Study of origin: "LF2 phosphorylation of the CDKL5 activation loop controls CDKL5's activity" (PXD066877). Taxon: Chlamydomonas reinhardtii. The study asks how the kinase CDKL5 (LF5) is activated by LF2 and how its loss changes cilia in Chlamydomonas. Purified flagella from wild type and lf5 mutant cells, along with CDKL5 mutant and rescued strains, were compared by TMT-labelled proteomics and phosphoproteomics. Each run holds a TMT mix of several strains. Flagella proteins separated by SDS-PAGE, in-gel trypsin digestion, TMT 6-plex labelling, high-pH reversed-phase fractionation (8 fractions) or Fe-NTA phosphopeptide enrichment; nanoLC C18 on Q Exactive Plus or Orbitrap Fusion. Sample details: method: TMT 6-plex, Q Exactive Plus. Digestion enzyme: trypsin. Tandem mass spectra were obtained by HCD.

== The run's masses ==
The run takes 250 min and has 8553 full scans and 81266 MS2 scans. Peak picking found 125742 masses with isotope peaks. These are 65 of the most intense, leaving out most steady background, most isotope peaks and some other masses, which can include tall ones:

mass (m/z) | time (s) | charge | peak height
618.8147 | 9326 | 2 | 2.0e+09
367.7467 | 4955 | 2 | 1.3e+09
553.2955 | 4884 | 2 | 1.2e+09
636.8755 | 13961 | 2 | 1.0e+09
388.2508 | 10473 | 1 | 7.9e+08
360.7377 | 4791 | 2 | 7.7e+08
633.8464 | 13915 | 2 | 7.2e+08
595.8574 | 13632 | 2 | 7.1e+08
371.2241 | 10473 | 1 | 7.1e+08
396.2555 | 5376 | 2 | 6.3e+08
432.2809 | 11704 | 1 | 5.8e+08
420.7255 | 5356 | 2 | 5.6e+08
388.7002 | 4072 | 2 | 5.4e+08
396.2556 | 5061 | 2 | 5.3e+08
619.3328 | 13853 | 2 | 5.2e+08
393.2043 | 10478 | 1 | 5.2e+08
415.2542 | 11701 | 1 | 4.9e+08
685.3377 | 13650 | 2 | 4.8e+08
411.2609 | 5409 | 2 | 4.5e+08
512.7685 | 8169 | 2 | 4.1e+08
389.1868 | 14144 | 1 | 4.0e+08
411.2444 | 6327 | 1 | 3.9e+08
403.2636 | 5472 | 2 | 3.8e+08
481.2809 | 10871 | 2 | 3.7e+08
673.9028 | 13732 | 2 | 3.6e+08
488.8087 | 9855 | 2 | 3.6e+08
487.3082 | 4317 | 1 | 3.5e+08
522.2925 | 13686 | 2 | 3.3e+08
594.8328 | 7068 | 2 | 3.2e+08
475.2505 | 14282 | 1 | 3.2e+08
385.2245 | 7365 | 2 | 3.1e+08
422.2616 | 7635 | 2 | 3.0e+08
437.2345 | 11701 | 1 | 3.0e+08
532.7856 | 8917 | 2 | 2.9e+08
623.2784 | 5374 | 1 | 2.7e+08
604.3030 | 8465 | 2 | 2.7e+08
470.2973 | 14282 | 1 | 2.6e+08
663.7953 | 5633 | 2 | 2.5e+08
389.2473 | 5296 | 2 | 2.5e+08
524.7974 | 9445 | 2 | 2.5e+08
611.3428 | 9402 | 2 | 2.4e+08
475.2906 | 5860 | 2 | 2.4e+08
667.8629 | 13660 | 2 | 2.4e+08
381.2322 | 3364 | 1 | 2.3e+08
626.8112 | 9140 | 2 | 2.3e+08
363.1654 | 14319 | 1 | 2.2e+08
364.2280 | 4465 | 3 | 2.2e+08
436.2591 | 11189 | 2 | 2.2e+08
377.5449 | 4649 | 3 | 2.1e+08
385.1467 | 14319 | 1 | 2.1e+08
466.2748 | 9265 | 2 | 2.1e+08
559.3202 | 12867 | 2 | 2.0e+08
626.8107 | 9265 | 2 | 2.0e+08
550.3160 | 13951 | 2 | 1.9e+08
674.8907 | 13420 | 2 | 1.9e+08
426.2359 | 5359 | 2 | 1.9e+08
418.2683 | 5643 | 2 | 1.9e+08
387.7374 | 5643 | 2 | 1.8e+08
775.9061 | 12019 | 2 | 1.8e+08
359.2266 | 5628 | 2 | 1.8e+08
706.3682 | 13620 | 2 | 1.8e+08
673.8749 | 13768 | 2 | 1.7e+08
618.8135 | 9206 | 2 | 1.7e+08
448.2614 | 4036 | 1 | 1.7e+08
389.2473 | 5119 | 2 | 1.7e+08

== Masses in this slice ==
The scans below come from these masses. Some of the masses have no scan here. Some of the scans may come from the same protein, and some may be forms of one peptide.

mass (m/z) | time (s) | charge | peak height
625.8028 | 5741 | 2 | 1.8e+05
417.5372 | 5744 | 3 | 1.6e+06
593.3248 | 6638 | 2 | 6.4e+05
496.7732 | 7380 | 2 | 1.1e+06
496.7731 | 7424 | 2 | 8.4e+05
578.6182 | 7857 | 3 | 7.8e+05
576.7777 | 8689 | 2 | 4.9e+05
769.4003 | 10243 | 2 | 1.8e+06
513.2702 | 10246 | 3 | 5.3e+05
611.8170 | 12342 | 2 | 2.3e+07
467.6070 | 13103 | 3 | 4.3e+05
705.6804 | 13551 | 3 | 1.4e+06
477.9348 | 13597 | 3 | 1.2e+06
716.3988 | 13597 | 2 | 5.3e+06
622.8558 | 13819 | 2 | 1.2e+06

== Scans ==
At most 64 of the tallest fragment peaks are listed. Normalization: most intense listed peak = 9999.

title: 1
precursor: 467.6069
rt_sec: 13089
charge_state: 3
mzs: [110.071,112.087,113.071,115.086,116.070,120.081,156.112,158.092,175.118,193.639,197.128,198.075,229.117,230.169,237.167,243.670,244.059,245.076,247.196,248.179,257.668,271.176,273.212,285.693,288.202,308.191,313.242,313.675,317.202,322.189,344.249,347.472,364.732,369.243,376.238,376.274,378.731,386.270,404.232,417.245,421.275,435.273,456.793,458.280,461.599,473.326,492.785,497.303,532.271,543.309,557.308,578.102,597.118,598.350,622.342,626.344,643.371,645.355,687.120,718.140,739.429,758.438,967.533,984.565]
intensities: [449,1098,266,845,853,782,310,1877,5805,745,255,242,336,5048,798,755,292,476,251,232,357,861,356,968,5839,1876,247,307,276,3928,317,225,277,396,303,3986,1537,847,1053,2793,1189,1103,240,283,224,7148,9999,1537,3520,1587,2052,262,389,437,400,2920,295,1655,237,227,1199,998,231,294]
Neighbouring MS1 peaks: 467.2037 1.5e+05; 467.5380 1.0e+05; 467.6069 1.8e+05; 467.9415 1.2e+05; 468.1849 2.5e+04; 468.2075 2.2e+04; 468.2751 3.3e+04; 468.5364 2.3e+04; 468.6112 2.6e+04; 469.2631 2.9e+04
Assignments: 112.087 = R-NH3 immonium; 158.092 = y1-NH3; 175.118 = y1; 193.639 = b1 2+; 229.117 = ID internal; 230.169 = whole tag; 245.076 = DE internal; 257.668 = b2 2+; 271.176 = y2-NH3; 288.202 = y2; 313.675 = b3-NH3 2+; 322.189 = b3 2+; 378.731 = b4 2+; 386.270 = b1; 417.245 = y3; 435.273 = b5 2+; 461.599 = p-H2O 3+; 492.785 = b6 2+; 497.303 = b2-NH3; 532.271 = y4; 557.308 = b7 2+; 626.344 = b3-NH3; 643.371 = b3; 645.355 = y5; 739.429 = b4-NH3; 758.438 = y6; 967.533 = b6-NH3; 984.565 = b6
Possible sequences:
1) [+229.1629]-RQELIDELR: 0.99

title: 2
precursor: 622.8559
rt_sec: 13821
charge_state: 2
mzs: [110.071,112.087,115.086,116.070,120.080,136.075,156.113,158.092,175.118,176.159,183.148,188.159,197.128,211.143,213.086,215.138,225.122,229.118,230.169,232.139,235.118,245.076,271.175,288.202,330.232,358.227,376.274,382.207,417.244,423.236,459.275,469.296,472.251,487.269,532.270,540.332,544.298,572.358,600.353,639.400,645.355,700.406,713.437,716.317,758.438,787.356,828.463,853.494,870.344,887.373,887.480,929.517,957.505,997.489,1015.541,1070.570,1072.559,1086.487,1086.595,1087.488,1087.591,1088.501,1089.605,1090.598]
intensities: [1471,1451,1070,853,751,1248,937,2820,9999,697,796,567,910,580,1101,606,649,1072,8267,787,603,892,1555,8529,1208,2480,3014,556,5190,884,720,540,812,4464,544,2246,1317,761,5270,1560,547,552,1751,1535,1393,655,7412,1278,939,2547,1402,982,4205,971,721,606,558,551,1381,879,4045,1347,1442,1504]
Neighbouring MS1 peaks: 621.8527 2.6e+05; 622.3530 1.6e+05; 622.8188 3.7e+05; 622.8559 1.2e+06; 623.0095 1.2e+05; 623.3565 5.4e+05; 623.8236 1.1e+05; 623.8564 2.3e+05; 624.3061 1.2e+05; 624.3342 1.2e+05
Compared with scan 1, this peptide measures about 156.10 Da lighter. Shared peaks include that scan's y1, y2, y3, y4, y5 and y6. Moved by the same mass: that scan's b3 to 487.269 (b2 here), b6 to 828.463 (b5 here).
Assignments: 112.087 = R-NH3 immonium; 158.092 = y1-NH3; 175.118 = y1; 229.118 = ID internal; 230.169 = whole tag; 245.076 = DE internal; 271.175 = y2-NH3; 288.202 = y2; 330.232 = a1; 358.227 = b1; 417.244 = y3; 459.275 = a2; 487.269 = b2; 532.270 = y4; 572.358 = a3; 600.353 = b3; 645.355 = y5; 713.437 = b4; 758.438 = y6; 828.463 = b5; 887.480 = y7; 929.517 = a6; 957.505 = b6
Possible sequences:
1) [+229.1629]-QELIDELR: 0.99

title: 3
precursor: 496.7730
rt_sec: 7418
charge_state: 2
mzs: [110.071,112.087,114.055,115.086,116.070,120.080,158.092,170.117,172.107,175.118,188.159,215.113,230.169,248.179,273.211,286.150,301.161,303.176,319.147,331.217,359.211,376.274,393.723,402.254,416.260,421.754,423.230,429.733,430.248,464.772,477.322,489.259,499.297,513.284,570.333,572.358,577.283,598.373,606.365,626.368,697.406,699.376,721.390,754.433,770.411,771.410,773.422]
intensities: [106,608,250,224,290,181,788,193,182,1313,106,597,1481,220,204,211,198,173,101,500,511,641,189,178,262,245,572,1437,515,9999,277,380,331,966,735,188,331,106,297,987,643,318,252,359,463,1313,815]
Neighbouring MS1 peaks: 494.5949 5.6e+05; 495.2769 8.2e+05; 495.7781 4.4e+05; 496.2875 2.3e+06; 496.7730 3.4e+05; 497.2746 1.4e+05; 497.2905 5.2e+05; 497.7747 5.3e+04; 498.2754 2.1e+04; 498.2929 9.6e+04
Assignments: 112.087 = R-NH3 immonium; 158.092 = y1-NH3; 175.118 = y1; 215.113 = y2-NH3; 230.169 = whole tag; 286.150 = y3-NH3; 303.176 = y3; 331.217 = a1; 359.211 = b1; 402.254 = a2; 416.260 = y4; 430.248 = b2; 464.772 = p-CH4SO 2+; 499.297 = y5-CH4SO; 513.284 = b3-CH4SO; 570.333 = y6-CH4SO; 577.283 = b3; 626.368 = b4-CH4SO; 697.406 = b5-CH4SO
Possible sequences:
1) [+229.1629]-EAM[+15.9949]LAGR: 0.99

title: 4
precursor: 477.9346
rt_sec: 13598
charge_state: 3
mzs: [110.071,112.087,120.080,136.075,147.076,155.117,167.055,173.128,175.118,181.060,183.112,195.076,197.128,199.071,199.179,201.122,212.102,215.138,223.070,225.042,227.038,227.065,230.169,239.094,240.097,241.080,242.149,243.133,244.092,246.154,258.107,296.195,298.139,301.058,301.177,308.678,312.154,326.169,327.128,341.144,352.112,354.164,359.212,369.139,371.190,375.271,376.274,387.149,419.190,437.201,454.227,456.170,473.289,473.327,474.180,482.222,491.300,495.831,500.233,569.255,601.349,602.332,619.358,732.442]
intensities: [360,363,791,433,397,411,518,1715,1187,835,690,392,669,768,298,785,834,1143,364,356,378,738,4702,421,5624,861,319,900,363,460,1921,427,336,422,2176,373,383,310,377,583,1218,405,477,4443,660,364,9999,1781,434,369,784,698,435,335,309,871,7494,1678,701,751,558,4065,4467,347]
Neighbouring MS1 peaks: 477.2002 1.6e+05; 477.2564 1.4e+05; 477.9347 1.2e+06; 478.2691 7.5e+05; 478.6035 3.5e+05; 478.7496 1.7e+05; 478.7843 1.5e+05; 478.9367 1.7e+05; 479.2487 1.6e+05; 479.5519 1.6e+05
Assignments: 173.128 = LS-CO internal; 183.112 = LS-H2O internal; 201.122 = LS internal; 215.138 = EI-CO internal; 230.169 = whole tag; 240.097 = b2-H2O; 241.080 = b2-NH3; 242.149 = IQ internal; 243.133 = EI internal; 244.092 = QD internal; 246.154 = y2 2+; 258.107 = b2; 301.177 = y3-H2O 2+; 369.139 = b3-H2O; 371.190 = QEI internal; 376.274 = y1; 387.149 = b3; 473.289 = y2-H2O; 482.222 = b4-H2O; 491.300 = y2; 500.233 = b4; 601.349 = y3-H2O; 602.332 = y3-NH3; 619.358 = y3; 732.442 = y4
Possible sequences:
1) EQEILSIQDK[+229.1629]: 0.99

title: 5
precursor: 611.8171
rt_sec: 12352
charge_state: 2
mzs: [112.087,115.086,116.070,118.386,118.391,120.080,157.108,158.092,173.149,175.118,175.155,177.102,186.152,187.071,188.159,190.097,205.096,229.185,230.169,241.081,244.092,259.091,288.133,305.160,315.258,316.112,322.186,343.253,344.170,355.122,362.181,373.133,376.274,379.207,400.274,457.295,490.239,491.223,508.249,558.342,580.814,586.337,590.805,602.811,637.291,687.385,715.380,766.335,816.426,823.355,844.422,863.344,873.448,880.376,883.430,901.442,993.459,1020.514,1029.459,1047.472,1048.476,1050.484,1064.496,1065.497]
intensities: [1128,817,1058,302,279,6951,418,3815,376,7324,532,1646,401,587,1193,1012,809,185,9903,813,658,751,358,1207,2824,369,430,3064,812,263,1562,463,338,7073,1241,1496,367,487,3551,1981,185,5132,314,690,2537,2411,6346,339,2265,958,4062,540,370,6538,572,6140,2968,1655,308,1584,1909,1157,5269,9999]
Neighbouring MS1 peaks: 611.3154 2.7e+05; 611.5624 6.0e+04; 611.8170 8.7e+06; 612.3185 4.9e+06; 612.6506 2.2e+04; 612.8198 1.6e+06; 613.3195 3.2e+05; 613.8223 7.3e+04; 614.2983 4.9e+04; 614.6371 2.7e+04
Assignments: 112.087 = R-NH3 immonium; 120.080 = F immonium; 157.108 = y1-H2O; 158.092 = y1-NH3; 175.118 = y1; 177.102 = GF-CO internal; 187.071 = GE internal; 205.096 = GF internal; 230.169 = whole tag; 241.081 = EE-H2O internal; 244.092 = GGE internal; 259.091 = EE internal; 305.160 = y2-NH3; 315.258 = a1; 316.112 = GEE internal; 322.186 = y2; 343.253 = b1; 362.181 = y3-NH3; 373.133 = GGEE internal; 379.207 = y3; 400.274 = b2; 457.295 = b3; 490.239 = y4-H2O; 491.223 = y4-NH3; 508.249 = y4; 558.342 = a4; 586.337 = b4; 602.811 = p-H2O 2+; 637.291 = y5; 687.385 = a5; 715.380 = b5; 766.335 = y6; 816.426 = a6; 823.355 = y7; 844.422 = b6; 863.344 = y8-NH3; 873.448 = a7; 880.376 = y8; 883.430 = b7-H2O; 901.442 = b7
Possible sequences:
1) [+229.1629]-LGGEEEGFR: 0.99

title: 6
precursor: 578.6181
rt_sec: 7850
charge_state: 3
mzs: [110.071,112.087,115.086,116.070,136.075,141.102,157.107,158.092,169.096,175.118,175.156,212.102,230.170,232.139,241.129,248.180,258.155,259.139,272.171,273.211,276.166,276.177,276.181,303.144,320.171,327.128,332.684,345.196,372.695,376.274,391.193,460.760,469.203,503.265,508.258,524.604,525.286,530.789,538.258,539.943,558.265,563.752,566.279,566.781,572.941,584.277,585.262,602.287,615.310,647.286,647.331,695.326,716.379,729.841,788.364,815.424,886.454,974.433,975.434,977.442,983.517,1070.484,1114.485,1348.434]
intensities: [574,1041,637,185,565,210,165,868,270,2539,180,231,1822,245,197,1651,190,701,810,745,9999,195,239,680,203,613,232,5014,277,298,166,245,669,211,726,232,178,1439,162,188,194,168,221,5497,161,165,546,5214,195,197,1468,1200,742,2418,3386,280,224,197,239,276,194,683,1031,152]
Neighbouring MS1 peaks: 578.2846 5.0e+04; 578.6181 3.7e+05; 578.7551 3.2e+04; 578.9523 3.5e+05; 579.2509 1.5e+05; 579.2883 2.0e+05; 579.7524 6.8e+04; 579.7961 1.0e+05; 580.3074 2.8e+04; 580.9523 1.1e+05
Assignments: 112.087 = R-NH3 immonium; 136.075 = Y immonium; 141.102 = PA-CO internal; 157.107 = y1-H2O; 158.092 = y1-NH3; 169.096 = PA internal; 175.118 = y1; 212.102 = PN internal; 230.170 = whole tag; 258.155 = y2-H2O; 259.139 = y2-NH3; 276.166 = y2; 320.171 = YR internal; 327.128 = NDP internal; 332.684 = b3 2+; 345.196 = b1; 372.695 = b4-NH3 2+; 391.193 = y3; 469.203 = PAAND internal; 508.258 = b2; 558.265 = b8-NH3 2+; 566.781 = b8 2+; 572.941 = p-NH3 3+; 584.277 = y5-H2O; 585.262 = y5-NH3; 602.287 = y5; 615.310 = b9 2+; 647.331 = b3-NH3; 695.326 = y12 2+; 729.841 = b11 2+; 815.424 = b5-NH3; 886.454 = b6-NH3; 1070.484 = y10
Possible sequences:
1) [+229.1629]-N[+0.9840]YRPAANDPNDTR: 0.99

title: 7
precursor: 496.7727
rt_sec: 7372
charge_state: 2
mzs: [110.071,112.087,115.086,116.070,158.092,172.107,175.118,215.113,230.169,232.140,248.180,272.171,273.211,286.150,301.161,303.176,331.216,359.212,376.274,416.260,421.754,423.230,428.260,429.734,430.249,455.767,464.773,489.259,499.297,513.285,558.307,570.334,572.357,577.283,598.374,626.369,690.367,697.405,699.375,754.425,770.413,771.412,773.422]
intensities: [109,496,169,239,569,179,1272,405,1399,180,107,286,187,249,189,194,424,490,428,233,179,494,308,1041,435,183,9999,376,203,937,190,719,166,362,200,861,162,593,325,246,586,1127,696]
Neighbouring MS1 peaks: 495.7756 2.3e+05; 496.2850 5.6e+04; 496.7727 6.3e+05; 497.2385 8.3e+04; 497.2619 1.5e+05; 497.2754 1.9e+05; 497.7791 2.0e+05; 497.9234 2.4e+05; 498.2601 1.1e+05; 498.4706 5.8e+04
The same precursor as scan 3. Recurring here: scan 3's b1, b2, b3, y1, y3 and y4.
Assignments: 112.087 = R-NH3 immonium; 158.092 = y1-NH3; 175.118 = y1; 215.113 = y2-NH3; 230.169 = whole tag; 232.140 = y2; 286.150 = y3-NH3; 303.176 = y3; 331.216 = a1; 359.212 = b1; 416.260 = y4; 430.249 = b2; 464.773 = p-CH4SO 2+; 499.297 = y5-CH4SO; 513.285 = b3-CH4SO; 570.334 = y6-CH4SO; 577.283 = b3; 626.369 = b4-CH4SO; 690.367 = b4; 697.405 = b5-CH4SO; 754.425 = b6-CH4SO
Possible sequences:
1) [+229.1629]-EAM[+15.9949]LAGR: 0.99

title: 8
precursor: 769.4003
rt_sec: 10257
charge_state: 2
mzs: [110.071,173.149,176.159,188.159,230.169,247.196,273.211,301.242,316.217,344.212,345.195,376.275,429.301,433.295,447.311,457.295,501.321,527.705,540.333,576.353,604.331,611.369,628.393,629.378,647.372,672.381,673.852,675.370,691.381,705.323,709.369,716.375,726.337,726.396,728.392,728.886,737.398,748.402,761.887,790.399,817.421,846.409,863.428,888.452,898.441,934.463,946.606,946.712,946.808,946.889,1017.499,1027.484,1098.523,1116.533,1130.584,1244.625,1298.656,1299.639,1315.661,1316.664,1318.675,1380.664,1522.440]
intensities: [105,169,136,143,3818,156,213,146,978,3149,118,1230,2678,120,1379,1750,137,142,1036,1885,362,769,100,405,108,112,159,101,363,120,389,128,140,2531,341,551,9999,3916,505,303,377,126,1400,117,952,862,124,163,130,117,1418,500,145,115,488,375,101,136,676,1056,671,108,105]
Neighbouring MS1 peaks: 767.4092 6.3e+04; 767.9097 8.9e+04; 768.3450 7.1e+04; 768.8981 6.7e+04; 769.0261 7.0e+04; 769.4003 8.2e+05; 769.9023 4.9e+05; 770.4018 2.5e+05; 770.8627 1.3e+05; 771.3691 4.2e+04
Assignments: 230.169 = whole tag; 316.217 = a1; 344.212 = b1; 376.275 = y1; 429.301 = a2; 447.311 = y2; 457.295 = b2; 540.333 = b3-CH4SO; 576.353 = y3; 604.331 = b3; 611.369 = b4-CH4SO; 647.372 = a4; 675.370 = b4; 691.381 = y4; 726.396 = b5-CH4SO; 737.398 = p-CH4SO 2+; 748.402 = y5; 790.399 = b5; 846.409 = y6-NH3; 863.428 = y6; 898.441 = b7-CH4SO; 934.463 = y7; 1017.499 = y8-CH4SO; 1027.484 = b8-CH4SO; 1098.523 = b9-CH4SO; 1130.584 = y9-CH4SO
Possible sequences:
1) [+229.1629]-NIM[+15.9949]AN[+0.9840]GDEAK[+229.1629]: 0.99

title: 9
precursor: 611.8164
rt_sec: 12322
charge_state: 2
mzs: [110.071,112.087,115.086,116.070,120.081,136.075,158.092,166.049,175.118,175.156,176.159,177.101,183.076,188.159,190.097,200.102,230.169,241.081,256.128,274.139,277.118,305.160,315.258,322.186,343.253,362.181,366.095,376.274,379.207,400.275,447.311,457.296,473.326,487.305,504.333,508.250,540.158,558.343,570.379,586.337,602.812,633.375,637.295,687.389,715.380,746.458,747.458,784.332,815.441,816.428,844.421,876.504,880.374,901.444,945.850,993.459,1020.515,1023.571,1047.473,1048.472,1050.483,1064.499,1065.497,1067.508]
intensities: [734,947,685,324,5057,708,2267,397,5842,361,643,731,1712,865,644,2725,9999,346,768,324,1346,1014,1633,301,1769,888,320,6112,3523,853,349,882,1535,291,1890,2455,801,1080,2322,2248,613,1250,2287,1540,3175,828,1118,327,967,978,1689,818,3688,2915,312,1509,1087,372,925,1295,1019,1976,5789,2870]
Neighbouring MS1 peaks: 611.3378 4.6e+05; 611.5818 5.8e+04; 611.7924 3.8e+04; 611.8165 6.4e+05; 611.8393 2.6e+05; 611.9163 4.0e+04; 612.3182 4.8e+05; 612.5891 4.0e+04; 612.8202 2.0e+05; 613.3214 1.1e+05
The same precursor as scan 5. Shared peaks include that scan's b6, b7, y1, y2, y3, y4, y5 and y8.
Assignments: 112.087 = R-NH3 immonium; 120.081 = F immonium; 158.092 = y1-NH3; 175.118 = y1; 230.169 = whole tag; 305.160 = y2-NH3; 315.258 = a1; 322.186 = y2; 343.253 = b1; 362.181 = y3-NH3; 379.207 = y3; 400.275 = b2; 457.296 = b3; 508.250 = y4; 558.343 = a4; 586.337 = b4; 602.812 = p-H2O 2+; 637.295 = y5; 687.389 = a5; 715.380 = b5; 816.428 = a6; 844.421 = b6; 880.374 = y8; 901.444 = b7
Possible sequences:
1) [+229.1629]-LGGEEEGFR: 0.99

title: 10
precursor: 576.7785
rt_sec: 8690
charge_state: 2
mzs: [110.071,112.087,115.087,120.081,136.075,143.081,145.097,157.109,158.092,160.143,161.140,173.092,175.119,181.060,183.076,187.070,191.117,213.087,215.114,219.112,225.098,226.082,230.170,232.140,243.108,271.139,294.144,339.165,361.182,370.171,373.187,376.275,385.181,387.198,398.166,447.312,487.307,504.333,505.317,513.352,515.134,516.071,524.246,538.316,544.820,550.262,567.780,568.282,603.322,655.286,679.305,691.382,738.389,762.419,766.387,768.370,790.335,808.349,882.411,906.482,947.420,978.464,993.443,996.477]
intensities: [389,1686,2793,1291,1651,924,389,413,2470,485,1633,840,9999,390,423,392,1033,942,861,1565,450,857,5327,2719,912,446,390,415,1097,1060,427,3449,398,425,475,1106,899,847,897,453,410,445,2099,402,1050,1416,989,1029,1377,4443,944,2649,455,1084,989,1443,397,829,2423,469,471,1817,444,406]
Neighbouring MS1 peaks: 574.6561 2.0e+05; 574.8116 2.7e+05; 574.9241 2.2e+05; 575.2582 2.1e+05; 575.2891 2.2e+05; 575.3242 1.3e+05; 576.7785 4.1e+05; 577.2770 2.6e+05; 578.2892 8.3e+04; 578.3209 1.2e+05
Assignments: 112.087 = R-NH3 immonium; 115.087 = a2; 136.075 = Y immonium; 143.081 = b2; 157.109 = y1-H2O; 158.092 = y1-NH3; 175.119 = y1; 187.070 = EG internal; 215.114 = y2-NH3; 232.140 = y2; 243.108 = QN internal; 271.139 = b3; 361.182 = y3; 385.181 = b4; 524.246 = y4; 655.286 = y5; 768.370 = y6; 882.411 = y7; 993.443 = y8-NH3
Possible sequences:
1) AAQNIMYEGR: 0.99

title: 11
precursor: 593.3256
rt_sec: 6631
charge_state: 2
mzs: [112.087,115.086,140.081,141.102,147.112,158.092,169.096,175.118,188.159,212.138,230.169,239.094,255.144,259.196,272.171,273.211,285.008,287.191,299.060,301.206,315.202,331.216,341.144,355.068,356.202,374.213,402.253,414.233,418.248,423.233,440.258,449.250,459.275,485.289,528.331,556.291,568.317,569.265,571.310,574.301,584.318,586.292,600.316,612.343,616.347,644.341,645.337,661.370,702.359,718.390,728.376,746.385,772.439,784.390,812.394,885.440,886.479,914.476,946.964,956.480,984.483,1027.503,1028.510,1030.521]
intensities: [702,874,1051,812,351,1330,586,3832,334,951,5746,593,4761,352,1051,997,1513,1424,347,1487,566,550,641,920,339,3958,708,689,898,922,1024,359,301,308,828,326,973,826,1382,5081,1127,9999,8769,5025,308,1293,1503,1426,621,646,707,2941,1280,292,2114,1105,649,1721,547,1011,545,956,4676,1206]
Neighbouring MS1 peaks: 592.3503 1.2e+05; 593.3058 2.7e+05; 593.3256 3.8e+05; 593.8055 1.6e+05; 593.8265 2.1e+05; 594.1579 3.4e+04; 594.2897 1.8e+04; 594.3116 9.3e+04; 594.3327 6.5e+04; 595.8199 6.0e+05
Assignments: 112.087 = R-NH3 immonium; 158.092 = y1-NH3; 175.118 = y1; 230.169 = whole tag; 255.144 = y2-NH3; 272.171 = y2; 273.211 = a1; 301.206 = b1; 402.253 = b2; 423.233 = y4-NH3; 440.258 = y4; 459.275 = b3; 556.291 = b4-H2O; 574.301 = b4; 584.318 = p-H2O 2+; 612.343 = y6; 645.337 = b5; 718.390 = a6; 728.376 = b6-H2O; 746.385 = b6; 784.390 = y8; 885.440 = y9; 886.479 = a8; 914.476 = b8
Possible sequences:
1) [+229.1629]-ATGDATPAPR: 0.99

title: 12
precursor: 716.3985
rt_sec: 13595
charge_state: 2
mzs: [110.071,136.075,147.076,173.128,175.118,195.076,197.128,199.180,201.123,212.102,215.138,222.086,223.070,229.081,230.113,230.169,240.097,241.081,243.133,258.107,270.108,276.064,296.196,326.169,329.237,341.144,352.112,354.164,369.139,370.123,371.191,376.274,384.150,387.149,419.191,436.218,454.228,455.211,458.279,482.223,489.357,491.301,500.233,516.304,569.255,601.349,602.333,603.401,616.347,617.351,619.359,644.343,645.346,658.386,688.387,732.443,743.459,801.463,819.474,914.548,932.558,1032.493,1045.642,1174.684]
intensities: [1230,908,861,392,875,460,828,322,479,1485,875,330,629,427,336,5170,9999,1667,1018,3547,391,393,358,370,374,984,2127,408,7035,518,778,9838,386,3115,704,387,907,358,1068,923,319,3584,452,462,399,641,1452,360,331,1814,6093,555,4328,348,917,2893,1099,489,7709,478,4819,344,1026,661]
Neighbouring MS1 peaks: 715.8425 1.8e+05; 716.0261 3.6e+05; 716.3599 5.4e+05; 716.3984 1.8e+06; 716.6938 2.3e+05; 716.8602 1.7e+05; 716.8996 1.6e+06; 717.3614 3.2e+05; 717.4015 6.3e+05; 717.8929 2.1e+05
The same neutral mass as scan 4, at another charge and at about the same time. The peaks in common include that scan's b2, b3, b4, y1, y2, y3 and y4.
Assignments: 173.128 = LS-CO internal; 201.123 = LS internal; 215.138 = EI-CO internal; 230.113 = a2; 230.169 = whole tag; 240.097 = b2-H2O; 241.081 = b2-NH3; 243.133 = EI internal; 258.107 = b2; 369.139 = b3-H2O; 370.123 = b3-NH3; 371.191 = QEI internal; 376.274 = y1; 387.149 = b3; 482.223 = b4-H2O; 491.301 = y2; 500.233 = b4; 601.349 = y3-H2O; 602.333 = y3-NH3; 619.359 = y3; 732.443 = y4; 801.463 = y5-H2O; 819.474 = y5; 914.548 = y6-H2O; 932.558 = y6; 1045.642 = y7; 1174.684 = y8
Possible sequences:
1) EQEILSIQDK[+229.1629]: 0.99

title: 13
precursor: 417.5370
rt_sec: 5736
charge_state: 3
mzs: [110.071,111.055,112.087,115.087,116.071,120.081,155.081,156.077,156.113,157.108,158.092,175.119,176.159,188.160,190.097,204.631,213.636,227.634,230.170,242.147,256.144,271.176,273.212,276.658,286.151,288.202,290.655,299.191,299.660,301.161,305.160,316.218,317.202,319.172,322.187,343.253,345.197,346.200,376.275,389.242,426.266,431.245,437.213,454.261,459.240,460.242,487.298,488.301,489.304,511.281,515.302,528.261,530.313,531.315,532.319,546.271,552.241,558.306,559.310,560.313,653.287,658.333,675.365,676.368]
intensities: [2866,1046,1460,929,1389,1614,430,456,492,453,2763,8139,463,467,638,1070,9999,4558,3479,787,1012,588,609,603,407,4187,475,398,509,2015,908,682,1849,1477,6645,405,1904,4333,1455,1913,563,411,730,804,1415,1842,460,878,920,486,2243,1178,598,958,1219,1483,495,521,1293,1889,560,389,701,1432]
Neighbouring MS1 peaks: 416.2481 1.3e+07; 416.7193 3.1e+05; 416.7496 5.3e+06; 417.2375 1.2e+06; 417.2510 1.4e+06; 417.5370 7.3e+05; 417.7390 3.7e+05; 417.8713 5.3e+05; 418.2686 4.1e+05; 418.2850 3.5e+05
Assignments: 110.071 = H immonium; 112.087 = R-NH3 immonium; 120.081 = F immonium; 157.108 = y1-H2O; 158.092 = y1-NH3; 175.119 = y1; 227.634 = b2 2+; 230.170 = whole tag; 256.144 = b3 2+; 290.655 = b4-H2O 2+; 299.660 = b4 2+; 305.160 = y2-NH3; 317.202 = b1; 322.187 = y2; 426.266 = a2; 437.213 = y3; 454.261 = b2; 511.281 = b3; 552.241 = y4; 653.287 = y5
Possible sequences:
1) [+229.1629]-SHGSTDDFR: 0.99

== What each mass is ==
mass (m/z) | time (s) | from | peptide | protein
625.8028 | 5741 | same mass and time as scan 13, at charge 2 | [+229.1629]-SHGSTDDFR | glutaminase (A0A2K3DWS8)
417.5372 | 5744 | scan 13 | [+229.1629]-SHGSTDDFR | glutaminase (A0A2K3DWS8)
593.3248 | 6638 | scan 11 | [+229.1629]-ATGDATPAPR | glutaminase (A0A2K3DWS8)
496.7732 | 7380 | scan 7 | [+229.1629]-EAM[+15.9949]LAGR | CFAP91
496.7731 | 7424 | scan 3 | [+229.1629]-EAM[+15.9949]LAGR | CFAP91
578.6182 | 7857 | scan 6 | [+229.1629]-N[+0.9840]YRPAANDPNDTR | CFAP91
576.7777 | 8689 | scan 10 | AAQNIMYEGR | CFAP91
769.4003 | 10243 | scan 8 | [+229.1629]-NIM[+15.9949]AN[+0.9840]GDEAK[+229.1629] | CFAP91
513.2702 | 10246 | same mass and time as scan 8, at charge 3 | [+229.1629]-NIM[+15.9949]AN[+0.9840]GDEAK[+229.1629] | CFAP91
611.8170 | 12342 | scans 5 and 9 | [+229.1629]-LGGEEEGFR | CFAP91
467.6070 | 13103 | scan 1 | [+229.1629]-RQELIDELR | CFAP91
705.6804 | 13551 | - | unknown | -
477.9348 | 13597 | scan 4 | EQEILSIQDK[+229.1629] | CFAP91
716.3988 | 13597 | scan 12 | EQEILSIQDK[+229.1629] | CFAP91
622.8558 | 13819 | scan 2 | [+229.1629]-QELIDELR | CFAP91

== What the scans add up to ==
- Scans 1, 2, 3, 4, 5, 6, 7, 8, 9, 10 and 12: 8 peptides of Cilia- and flagella-associated protein 91 (CFAP91, A8IH47). These scans cover residues 72-84, 261-270, 299-305, 557-566, 569-577, 779-788 and 988-996 of its 1029 residues.
- Scans 11 and 13: 2 peptides of glutaminase (CHLRE_03g167051v5, A0A2K3DWS8). These scans cover residues 2-11 and 142-150 of its 264 residues.